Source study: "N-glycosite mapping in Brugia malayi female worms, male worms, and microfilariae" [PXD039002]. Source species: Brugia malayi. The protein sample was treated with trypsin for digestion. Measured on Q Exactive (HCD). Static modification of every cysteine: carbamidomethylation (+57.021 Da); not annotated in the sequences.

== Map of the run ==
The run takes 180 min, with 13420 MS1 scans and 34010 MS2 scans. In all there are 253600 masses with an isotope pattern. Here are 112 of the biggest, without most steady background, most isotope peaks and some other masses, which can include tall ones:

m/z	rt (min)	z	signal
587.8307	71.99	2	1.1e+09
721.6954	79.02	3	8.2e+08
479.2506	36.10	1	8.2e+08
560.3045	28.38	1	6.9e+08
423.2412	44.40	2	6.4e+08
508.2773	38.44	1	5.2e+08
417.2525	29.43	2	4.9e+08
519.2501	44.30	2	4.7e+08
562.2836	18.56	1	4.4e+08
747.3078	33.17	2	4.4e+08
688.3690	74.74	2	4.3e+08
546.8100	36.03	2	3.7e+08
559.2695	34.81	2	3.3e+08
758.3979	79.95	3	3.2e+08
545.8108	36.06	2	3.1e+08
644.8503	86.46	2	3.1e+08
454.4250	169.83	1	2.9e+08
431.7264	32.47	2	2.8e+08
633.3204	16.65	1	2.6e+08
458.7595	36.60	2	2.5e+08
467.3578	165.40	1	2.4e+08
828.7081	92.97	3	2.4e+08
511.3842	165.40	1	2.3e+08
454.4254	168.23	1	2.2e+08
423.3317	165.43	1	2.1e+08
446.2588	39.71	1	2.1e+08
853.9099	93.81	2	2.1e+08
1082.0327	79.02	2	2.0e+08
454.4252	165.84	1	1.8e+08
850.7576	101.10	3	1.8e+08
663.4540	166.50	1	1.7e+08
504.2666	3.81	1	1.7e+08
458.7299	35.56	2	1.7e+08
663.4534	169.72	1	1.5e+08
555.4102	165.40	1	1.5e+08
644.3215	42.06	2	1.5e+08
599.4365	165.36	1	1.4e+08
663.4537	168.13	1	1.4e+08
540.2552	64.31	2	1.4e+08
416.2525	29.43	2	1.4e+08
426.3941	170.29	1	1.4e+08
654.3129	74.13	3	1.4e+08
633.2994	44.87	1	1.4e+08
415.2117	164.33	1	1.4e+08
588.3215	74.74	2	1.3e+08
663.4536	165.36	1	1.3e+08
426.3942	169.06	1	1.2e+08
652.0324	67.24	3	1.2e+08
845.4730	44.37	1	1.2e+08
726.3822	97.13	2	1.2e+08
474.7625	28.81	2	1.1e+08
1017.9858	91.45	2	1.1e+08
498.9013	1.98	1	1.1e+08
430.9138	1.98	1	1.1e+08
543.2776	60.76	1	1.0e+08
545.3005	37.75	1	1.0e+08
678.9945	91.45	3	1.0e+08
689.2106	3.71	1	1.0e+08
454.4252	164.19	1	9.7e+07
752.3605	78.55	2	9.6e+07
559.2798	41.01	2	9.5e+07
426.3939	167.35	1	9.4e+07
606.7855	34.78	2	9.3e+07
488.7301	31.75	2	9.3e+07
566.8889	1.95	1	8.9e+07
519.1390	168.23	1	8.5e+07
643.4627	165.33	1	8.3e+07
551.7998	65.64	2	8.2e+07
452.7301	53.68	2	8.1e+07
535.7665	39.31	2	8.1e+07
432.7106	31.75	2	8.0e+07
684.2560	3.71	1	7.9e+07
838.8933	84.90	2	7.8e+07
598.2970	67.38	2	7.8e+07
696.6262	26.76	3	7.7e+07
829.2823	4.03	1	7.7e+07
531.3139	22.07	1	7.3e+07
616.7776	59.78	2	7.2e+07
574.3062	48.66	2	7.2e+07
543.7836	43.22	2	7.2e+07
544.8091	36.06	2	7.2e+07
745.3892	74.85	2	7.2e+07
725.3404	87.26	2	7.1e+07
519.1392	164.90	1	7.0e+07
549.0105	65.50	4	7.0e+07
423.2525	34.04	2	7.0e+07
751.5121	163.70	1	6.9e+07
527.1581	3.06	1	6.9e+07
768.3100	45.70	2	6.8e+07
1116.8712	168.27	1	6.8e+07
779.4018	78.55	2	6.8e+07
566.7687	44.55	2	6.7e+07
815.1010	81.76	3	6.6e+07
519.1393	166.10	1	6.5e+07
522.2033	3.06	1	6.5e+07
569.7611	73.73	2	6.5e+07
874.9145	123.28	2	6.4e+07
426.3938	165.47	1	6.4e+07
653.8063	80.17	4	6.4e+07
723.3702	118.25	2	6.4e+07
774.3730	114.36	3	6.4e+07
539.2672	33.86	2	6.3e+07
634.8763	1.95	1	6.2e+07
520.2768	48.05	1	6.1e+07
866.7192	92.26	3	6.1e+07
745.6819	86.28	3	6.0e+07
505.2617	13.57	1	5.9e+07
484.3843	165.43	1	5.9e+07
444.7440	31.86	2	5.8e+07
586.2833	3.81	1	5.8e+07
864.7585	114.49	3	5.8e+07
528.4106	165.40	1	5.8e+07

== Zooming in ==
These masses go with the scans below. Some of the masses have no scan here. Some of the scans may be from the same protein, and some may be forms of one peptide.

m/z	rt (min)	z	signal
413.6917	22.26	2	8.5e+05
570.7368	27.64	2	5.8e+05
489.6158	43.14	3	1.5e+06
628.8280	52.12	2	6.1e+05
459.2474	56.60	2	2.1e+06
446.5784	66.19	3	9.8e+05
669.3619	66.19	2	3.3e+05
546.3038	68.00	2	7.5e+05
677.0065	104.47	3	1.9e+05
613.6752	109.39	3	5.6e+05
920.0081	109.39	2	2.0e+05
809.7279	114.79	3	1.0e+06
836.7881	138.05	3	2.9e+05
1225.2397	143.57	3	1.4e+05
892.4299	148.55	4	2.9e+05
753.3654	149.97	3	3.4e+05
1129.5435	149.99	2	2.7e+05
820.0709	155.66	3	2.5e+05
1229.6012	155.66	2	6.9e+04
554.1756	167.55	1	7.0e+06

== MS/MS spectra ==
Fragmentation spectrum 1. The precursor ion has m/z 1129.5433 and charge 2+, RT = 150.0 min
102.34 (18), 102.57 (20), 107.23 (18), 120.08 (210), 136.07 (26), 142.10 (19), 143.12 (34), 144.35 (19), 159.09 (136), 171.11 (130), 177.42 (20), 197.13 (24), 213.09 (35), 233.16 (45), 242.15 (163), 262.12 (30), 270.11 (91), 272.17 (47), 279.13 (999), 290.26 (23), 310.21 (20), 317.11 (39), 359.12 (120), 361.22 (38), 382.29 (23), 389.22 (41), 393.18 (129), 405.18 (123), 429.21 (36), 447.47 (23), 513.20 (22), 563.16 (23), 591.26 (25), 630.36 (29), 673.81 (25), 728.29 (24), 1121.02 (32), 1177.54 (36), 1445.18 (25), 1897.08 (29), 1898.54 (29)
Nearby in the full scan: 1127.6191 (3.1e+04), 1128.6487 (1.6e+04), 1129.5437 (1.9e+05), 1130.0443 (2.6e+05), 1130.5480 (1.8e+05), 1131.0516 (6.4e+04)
Identified fragments:
mz,ion
120.08,imm F
136.07,imm Y
143.12,a2
159.09,imm W
171.11,b2
213.09,DP internal
242.15,b3
262.12,FN internal
270.11,PDG internal
279.13,y2
361.22,a4
389.22,b4
393.18,y3
429.21,WIE internal
630.36,b6
1177.54,b11
Hits:
* GLAFIQDPDGYWIEIFNPY | fairly confident
Protein: Lactoylglutathione lyase (Bm9083, A0A0K0JY22)

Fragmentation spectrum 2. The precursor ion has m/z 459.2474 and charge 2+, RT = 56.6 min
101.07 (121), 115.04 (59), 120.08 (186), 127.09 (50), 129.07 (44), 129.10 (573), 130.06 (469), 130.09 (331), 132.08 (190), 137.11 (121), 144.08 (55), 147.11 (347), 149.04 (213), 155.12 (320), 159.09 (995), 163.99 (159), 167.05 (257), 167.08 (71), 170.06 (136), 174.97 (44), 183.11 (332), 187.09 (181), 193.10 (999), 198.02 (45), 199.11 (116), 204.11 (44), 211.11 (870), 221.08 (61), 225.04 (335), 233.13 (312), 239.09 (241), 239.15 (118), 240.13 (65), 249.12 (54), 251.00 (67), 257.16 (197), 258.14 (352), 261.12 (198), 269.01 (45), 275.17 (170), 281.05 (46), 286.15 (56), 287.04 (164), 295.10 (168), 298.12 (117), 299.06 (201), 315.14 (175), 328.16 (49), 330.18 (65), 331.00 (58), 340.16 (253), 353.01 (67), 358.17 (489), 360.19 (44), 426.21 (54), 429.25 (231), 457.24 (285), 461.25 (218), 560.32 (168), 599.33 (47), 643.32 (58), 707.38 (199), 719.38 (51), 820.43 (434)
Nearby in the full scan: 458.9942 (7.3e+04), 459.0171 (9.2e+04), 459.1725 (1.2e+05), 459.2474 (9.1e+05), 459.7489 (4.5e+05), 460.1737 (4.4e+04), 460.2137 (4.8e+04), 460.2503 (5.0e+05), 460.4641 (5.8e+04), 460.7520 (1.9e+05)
Identified fragments: nothing assigned
Hits: unknown

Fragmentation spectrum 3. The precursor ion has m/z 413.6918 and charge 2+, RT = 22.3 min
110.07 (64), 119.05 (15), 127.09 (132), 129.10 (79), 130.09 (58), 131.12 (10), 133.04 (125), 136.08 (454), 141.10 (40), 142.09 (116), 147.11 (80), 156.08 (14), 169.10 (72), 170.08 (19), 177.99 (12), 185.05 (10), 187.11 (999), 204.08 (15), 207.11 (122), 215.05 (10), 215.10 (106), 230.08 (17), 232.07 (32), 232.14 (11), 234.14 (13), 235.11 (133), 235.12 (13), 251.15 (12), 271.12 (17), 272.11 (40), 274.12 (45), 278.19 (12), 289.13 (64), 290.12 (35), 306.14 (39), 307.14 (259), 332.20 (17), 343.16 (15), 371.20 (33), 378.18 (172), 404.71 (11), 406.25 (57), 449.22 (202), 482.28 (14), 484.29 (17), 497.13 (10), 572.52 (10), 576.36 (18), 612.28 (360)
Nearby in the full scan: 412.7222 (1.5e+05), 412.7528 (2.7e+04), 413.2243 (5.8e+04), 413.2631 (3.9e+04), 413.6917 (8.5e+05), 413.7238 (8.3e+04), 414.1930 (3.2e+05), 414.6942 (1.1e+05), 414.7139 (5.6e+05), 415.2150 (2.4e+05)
Identified fragments:
mz,ion
129.10,y1-H2O
130.09,y1-NH3
133.04,imm C(cam)
136.08,imm Y
147.11,y1
187.11,a2
204.08,AC-CO internal
207.11,YA-CO internal
215.10,b2
232.07,AC internal
235.11,YA internal
289.13,y2-H2O
290.12,y2-NH3
306.14,YAA internal
307.14,y2
378.18,y3
449.22,y4
612.28,y5
Hits:
* DVYAACK | confident
Protein: Lactoylglutathione lyase (Bm9083, A0A0K0JY22)

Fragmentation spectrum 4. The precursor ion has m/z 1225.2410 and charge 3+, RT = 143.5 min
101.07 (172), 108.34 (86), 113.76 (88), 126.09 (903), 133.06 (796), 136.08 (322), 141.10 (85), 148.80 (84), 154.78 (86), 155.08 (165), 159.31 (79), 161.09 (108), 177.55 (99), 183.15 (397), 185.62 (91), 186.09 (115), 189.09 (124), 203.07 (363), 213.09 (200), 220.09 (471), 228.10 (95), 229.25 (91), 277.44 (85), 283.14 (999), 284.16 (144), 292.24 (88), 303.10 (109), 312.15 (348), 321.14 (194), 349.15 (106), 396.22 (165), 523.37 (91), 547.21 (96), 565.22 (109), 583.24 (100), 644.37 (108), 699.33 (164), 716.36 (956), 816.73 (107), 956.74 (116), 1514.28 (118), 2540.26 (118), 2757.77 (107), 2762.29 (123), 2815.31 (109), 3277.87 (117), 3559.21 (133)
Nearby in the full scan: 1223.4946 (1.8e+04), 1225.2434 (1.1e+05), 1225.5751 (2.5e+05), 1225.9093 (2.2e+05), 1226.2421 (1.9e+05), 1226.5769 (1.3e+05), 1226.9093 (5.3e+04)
Identified fragments: nothing assigned
Hits: not identified

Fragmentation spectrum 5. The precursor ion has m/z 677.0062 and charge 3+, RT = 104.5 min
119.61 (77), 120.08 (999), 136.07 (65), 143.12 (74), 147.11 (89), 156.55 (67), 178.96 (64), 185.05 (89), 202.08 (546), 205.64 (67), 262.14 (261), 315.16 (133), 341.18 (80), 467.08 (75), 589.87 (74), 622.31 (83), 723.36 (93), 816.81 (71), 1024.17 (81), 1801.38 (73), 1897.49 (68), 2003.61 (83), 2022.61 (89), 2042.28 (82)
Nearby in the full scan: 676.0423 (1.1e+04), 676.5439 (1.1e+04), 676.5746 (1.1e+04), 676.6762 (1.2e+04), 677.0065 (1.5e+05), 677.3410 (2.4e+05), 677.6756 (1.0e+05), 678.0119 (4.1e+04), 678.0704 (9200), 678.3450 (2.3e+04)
Identified fragments:
mz,ion
120.08,imm F
147.11,y1
185.05,b2-NH3
202.08,b2
262.14,y2
315.16,b3
622.31,y6
723.36,y7
Hits:
* SNLAAAFVN[+0.9840]GFVNTGFGVDK | leaning
* SNLAAAFVNGFVN[+0.9840]TGFGVDK | doubtful
Protein: 26S proteasome non-ATPase regulatory subunit 2 (bma-rpn-1, A0A0J9XN76)

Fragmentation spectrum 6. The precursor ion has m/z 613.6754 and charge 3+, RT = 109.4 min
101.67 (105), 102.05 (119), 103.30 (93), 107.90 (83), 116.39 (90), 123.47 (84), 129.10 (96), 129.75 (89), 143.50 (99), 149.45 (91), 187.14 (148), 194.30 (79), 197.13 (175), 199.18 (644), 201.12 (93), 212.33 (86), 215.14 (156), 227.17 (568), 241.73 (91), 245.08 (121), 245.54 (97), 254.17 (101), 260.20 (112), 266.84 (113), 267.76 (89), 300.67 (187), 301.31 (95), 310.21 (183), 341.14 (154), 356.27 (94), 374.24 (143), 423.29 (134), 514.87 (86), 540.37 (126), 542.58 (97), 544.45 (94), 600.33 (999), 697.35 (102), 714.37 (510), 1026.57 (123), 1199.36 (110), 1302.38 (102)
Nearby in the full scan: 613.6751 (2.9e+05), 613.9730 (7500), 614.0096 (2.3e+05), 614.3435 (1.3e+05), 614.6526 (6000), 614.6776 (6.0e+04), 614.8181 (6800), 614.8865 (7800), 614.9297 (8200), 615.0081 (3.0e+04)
Identified fragments:
mz,ion
102.05,imm E
129.10,y1-H2O
187.14,IT-CO internal
197.13,IT-H2O internal
199.18,a2
215.14,IT internal
227.17,b2
245.08,ED internal
260.20,y2
300.67,y5++
341.14,NPE internal
374.24,y3
423.29,b4-H2O
600.33,y5
697.35,y6-NH3
714.37,y6
1026.57,b9
Hits:
* LLITLVEDEVNPENLK | fairly confident
Protein: 26S proteasome non-ATPase regulatory subunit 2 (bma-rpn-1, A0A0J9XN76)

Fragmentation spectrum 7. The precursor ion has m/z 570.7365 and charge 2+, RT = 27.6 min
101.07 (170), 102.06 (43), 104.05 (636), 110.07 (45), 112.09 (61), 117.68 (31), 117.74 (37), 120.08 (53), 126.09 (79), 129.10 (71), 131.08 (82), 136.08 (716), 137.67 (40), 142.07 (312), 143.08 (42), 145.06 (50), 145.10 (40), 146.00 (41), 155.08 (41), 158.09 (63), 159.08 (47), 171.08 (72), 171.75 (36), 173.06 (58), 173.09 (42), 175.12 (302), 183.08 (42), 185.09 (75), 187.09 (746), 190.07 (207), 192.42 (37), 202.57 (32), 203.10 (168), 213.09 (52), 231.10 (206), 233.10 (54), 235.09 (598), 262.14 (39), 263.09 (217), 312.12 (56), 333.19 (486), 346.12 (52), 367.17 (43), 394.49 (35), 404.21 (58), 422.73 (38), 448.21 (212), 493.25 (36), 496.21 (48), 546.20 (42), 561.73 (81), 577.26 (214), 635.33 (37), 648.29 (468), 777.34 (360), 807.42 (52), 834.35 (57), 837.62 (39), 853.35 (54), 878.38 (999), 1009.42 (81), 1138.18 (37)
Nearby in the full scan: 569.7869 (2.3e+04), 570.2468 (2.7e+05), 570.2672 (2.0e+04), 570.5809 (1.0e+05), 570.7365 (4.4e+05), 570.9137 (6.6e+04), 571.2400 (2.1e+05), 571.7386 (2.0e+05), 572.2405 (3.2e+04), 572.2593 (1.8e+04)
Identified fragments:
mz,ion
102.06,imm E
104.05,imm M
112.09,imm R-NH3
131.08,AS-CO internal
158.09,y1-NH3
159.08,AS internal
175.12,y1
203.10,TE-CO internal
213.09,TE-H2O internal
231.10,TE internal
233.10,MT internal
235.09,a2
263.09,b2
333.19,y3
346.12,b3-H2O
448.21,y4
496.21,y9-H2O++
546.20,b5-H2O
561.73,precursor-H2O++
577.26,y5
648.29,y6
777.34,y7
878.38,y8
1009.42,y9
Hits:
* MMTEAEDASR | confident
Protein: 26S proteasome non-ATPase regulatory subunit 2 (bma-rpn-1, A0A0J9XN76)

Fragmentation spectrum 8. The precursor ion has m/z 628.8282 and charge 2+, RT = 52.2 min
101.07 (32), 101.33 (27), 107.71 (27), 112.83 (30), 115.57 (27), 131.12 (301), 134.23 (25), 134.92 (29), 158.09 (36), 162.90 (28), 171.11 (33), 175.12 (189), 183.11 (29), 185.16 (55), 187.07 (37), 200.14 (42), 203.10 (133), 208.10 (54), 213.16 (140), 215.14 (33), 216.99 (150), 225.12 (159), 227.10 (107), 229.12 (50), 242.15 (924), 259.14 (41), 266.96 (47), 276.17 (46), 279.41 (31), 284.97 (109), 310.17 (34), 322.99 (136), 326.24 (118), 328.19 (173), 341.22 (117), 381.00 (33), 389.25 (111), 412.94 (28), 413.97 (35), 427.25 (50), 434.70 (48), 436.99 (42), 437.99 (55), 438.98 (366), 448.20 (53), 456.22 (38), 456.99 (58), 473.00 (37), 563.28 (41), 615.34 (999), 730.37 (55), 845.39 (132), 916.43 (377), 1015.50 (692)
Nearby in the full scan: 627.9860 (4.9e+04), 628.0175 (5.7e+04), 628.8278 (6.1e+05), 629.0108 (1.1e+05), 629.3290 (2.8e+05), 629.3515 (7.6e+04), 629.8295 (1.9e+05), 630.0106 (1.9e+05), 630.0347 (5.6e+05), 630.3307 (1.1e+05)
Identified fragments:
mz,ion
101.07,imm Q
158.09,y1-NH3
171.11,VA internal
175.12,y1
187.07,AD internal
215.14,LT internal
225.12,b2-NH3
227.10,PE internal
242.15,b2
259.14,y2-NH3
276.17,y2
341.22,b3
389.25,y3
563.28,y10-H2O++
615.34,y5
730.37,y6
845.39,y7
916.43,y8
1015.50,y9
Hits:
* IQVADDPELTR | confident
Protein: Bm4040 (Bm4040, A0A0J9YB66)

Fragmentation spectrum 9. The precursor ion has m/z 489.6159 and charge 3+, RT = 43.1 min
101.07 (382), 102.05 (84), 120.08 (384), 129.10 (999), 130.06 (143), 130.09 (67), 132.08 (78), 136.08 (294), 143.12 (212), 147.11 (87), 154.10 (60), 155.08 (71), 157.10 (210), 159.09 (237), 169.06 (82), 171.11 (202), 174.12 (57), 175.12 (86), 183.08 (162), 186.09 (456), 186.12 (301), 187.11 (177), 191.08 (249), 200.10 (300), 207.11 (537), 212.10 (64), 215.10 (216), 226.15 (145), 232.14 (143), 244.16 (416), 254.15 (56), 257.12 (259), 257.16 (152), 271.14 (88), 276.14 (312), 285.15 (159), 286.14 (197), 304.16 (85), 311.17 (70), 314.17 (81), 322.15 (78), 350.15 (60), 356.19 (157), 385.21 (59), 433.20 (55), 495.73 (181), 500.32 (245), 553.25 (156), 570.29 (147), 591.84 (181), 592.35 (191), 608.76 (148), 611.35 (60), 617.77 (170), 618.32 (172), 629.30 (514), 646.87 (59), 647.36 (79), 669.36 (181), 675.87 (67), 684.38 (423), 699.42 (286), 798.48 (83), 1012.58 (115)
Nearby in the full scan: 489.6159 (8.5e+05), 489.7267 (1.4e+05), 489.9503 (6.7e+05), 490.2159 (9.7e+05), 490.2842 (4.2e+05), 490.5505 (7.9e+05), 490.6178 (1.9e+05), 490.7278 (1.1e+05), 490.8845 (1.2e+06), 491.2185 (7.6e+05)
Identified fragments:
mz,ion
101.07,imm Q
129.10,a2
130.09,y1-NH3
147.11,y1
157.10,b2
226.15,y2-H2O
244.16,y2
257.12,GQA internal
257.16,a3
271.14,AQA internal
285.15,b3
286.14,AVD internal
314.17,VDV internal
356.19,b4
385.21,AVDV internal
500.32,y5
570.29,b6
591.84,y12++
592.35,y12++ isotope
611.35,y6-NH3
646.87,y13-H2O++
647.36,y13-NH3++
669.36,b7
675.87,y14-NH3++
684.38,y14++
699.42,y7
798.48,y8
1012.58,y10
Hits:
* VGQAVDVVAQAGKPK | confident
Protein: 26S proteasome non-ATPase regulatory subunit 2 (bma-rpn-1, A0A0J9XN76)

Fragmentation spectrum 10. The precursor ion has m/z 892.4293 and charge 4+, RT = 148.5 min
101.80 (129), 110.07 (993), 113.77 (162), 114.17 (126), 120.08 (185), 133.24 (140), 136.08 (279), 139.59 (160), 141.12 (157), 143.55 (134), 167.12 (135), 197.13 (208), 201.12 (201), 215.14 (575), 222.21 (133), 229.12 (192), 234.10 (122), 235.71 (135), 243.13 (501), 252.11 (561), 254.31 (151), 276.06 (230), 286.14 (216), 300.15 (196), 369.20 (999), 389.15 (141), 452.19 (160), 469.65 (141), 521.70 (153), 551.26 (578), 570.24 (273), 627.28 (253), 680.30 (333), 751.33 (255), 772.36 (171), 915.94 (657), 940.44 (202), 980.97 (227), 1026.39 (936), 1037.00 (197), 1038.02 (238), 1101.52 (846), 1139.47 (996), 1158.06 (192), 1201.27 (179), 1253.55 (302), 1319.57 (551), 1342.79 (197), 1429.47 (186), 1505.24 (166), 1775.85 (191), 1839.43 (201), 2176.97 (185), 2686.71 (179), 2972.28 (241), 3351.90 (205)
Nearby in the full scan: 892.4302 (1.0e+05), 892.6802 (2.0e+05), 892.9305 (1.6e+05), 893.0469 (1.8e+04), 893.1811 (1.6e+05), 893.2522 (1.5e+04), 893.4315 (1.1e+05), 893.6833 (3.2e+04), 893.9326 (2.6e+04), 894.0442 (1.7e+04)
Identified fragments:
mz,ion
110.07,imm H
136.08,imm Y
201.12,LS internal
215.14,IE-CO internal
229.12,EV internal
234.10,b2-H2O
243.13,IE internal
252.11,b2
276.06,CD internal
286.14,GLD internal
300.15,AEV internal
369.20,y3
389.15,CDL internal
452.19,b4
551.26,b5
570.24,b10++
680.30,b6
751.33,b7
915.94,y16++
940.44,y8
1026.39,b9
1037.00,y18++
1101.52,y19++
1139.47,b10
1158.06,y20++
1319.57,y11
Hits:
* HNAEVEACDLLIEIEGLDLLSEYVEEVDHGR | fairly confident
Protein: 26S proteasome non-ATPase regulatory subunit 2 (bma-rpn-1, A0A0J9XN76)

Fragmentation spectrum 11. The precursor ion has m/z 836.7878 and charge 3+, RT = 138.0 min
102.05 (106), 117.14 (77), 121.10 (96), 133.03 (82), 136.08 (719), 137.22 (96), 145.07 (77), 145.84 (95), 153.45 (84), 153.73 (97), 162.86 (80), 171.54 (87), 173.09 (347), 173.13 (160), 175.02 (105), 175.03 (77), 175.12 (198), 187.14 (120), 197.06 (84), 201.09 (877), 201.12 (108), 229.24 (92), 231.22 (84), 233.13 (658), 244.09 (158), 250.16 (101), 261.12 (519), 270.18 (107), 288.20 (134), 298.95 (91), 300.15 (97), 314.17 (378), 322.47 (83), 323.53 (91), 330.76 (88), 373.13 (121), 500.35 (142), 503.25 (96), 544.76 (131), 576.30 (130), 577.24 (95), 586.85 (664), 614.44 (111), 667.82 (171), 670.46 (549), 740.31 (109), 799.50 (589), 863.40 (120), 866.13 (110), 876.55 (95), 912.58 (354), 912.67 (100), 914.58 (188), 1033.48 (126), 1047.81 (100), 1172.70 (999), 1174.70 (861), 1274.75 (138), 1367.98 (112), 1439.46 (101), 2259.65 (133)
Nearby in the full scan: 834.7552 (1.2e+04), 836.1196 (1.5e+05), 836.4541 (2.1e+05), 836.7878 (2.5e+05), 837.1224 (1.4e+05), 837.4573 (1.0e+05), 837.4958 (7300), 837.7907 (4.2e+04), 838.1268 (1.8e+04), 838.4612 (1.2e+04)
Identified fragments:
mz,ion
102.05,imm E
136.08,imm Y
173.09,a2
173.13,IS-CO internal
175.12,y1
201.09,b2
201.12,IS internal
233.13,PY-CO internal
244.09,NE internal
261.12,PY internal
270.18,GLV internal
288.20,y2
300.15,LEG internal
314.17,b3
373.13,NEE internal
500.35,y4
503.25,PYLE internal
586.85,y10++
670.46,y6
799.50,y7
912.58,y8
1033.48,b9
1172.70,y10
Hits:
* AELANEEYISLTPYLEGLVILR isolated at M+2 | fairly confident
Protein: 26S proteasome non-ATPase regulatory subunit 2 (bma-rpn-1, A0A0J9XN76)

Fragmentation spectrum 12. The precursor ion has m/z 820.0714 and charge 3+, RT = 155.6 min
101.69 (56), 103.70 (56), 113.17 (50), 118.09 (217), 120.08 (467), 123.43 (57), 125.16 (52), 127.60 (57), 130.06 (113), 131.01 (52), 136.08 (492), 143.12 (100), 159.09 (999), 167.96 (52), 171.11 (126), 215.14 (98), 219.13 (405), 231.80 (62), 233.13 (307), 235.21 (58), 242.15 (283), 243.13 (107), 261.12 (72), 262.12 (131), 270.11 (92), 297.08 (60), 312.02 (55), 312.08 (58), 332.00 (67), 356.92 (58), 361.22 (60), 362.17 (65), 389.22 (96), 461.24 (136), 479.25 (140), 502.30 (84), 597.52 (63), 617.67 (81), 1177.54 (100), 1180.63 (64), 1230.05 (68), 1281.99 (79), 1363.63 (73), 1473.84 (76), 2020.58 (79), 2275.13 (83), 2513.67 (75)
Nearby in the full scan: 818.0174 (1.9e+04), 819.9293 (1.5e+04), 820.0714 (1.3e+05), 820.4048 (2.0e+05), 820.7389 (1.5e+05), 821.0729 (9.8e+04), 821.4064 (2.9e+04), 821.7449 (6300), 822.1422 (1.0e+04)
Compared with scan 1, this peptide measures about 200.12 Da heavier. Shared peaks include that scan's b2, b3, b4 and b11. Shifted by that mass: that scan's y2 to 479.25 (y4 here).
Identified fragments:
mz,ion
118.09,y1
120.08,imm F
136.08,imm Y
143.12,a2
159.09,imm W
171.11,b2
215.14,IE-CO internal
219.13,y2
233.13,PY-CO internal
242.15,b3
243.13,IE internal
261.12,PY internal
262.12,FN internal
270.11,PDG internal
361.22,a4
362.17,PYT internal
389.22,b4
461.24,y4-H2O
479.25,y4
502.30,b5
1177.54,b11
1363.63,b12
Hits:
* GLAFIQDPDGYWIEIFNPYTV | fairly confident
Protein: Lactoylglutathione lyase (Bm9083, A0A0K0JY22)

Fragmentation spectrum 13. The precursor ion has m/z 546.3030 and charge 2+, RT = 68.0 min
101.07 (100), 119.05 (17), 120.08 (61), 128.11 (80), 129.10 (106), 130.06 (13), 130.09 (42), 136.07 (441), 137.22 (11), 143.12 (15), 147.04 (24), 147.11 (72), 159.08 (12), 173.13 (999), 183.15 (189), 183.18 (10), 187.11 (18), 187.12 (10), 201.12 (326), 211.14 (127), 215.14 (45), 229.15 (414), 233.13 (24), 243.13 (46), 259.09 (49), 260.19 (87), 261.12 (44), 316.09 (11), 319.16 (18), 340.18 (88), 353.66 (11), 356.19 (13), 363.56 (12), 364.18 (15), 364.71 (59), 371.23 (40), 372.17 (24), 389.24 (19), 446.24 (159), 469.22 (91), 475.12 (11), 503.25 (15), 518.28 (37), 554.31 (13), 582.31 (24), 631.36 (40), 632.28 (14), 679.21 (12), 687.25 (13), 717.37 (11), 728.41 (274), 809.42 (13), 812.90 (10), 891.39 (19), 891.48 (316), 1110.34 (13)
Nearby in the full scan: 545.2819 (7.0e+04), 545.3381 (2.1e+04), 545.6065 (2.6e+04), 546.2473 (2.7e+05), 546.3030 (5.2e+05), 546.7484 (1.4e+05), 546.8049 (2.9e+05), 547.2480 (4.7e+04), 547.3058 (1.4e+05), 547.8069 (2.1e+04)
Identified fragments:
mz,ion
129.10,y1-H2O
130.09,y1-NH3
136.07,imm Y
147.11,y1
173.13,a2
183.15,PL-CO internal
201.12,b2
211.14,PL internal
215.14,LE-CO internal
233.13,YP-CO internal
243.13,LE internal
259.09,EE internal
260.19,y2
261.12,YP internal
340.18,PLE internal
356.19,y6-NH3++
364.18,b3
364.71,y6++
371.23,y3-H2O
372.17,LEE internal
389.24,y3
446.24,y7++
469.22,PLEE internal
503.25,YPLE internal
518.28,y4
582.31,PLEEL internal
631.36,y5
728.41,y6
891.48,y7
Hits:
* TVYPLEELK | confident
Protein: Bm4040 (Bm4040, A0A0J9YB66)

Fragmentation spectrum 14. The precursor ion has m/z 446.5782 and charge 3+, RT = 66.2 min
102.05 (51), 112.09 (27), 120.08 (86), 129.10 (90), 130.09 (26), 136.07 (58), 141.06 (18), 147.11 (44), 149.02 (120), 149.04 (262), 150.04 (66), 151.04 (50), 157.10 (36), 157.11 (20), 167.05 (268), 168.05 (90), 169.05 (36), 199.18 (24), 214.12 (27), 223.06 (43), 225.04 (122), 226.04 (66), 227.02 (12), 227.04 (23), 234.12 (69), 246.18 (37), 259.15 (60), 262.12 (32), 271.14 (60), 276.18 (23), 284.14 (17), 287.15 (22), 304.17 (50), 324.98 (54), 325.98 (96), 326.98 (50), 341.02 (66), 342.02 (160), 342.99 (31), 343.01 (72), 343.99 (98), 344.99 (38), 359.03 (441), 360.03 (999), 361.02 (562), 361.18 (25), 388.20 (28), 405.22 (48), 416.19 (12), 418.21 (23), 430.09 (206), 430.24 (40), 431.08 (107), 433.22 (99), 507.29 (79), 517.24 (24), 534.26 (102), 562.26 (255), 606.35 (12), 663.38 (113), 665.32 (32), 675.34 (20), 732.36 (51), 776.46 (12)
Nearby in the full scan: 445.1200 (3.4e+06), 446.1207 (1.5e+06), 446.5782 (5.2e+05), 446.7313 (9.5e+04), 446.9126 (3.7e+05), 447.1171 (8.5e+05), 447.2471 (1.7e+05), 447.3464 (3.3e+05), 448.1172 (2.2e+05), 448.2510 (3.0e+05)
Identified fragments:
mz,ion
102.05,imm E
112.09,imm R-NH3
120.08,imm F
129.10,y1-H2O
130.09,y1-NH3
147.11,y1
246.18,y2
276.18,a2
287.15,b2-NH3
304.17,b2
405.22,a3
416.19,b3-NH3
433.22,b3
507.29,y4
534.26,a4
562.26,b4
606.35,y5
663.38,y6
675.34,b5
732.36,b6
776.46,y7
Hits:
* RFEELGVNFVK | confident
Protein: Lactoylglutathione lyase (Bm9083, A0A0K0JY22)

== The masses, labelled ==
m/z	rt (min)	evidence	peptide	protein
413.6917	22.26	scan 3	DVYAACK	Lactoylglutathione lyase (A0A0K0JY22)
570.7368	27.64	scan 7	MMTEAEDASR	bma-rpn-1
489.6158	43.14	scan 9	VGQAVDVVAQAGKPK	bma-rpn-1
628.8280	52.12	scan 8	IQVADDPELTR	Bm4040 (A0A0J9YB66)
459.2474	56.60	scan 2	unknown	-
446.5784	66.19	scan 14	RFEELGVNFVK	Lactoylglutathione lyase (A0A0K0JY22)
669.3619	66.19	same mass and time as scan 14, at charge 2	RFEELGVNFVK	Lactoylglutathione lyase (A0A0K0JY22)
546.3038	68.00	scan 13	TVYPLEELK	Bm4040 (A0A0J9YB66)
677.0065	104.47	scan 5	SNLAAAFVN[+0.9840]GFVNTGFGVDK (uncertain)	bma-rpn-1
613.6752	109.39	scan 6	LLITLVEDEVNPENLK	bma-rpn-1
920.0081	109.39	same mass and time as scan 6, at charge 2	LLITLVEDEVNPENLK	bma-rpn-1
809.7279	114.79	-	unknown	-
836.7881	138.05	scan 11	AELANEEYISLTPYLEGLVILR isolated at M+2	bma-rpn-1
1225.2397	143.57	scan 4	unknown	-
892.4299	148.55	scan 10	HNAEVEACDLLIEIEGLDLLSEYVEEVDHGR	bma-rpn-1
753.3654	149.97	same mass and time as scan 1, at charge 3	GLAFIQDPDGYWIEIFNPY	Lactoylglutathione lyase (A0A0K0JY22)
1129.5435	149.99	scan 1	GLAFIQDPDGYWIEIFNPY	Lactoylglutathione lyase (A0A0K0JY22)
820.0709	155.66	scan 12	GLAFIQDPDGYWIEIFNPYTV	Lactoylglutathione lyase (A0A0K0JY22)
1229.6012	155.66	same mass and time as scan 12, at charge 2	GLAFIQDPDGYWIEIFNPYTV	Lactoylglutathione lyase (A0A0K0JY22)
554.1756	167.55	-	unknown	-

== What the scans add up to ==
- Scans 1, 3, 12 and 14: 4 peptides of Lactoylglutathione lyase (Bm9083, A0A0K0JY22). These scans cover residues 213-230 and 239-259 of its 259 residues.
- Scans 5, 6, 7, 9, 10 and 11: 6 peptides of 26S proteasome non-ATPase regulatory subunit 2 (bma-rpn-1, A0A0J9XN76). These scans cover residues 196-226, 367-396, 846-861, 869-883 and 903-924 of its 939 residues.
- Scans 8 and 13: 2 peptides of Bm4040 (Bm4040, A0A0J9YB66). These scans cover residues 13-21 and 100-110 of its 325 residues.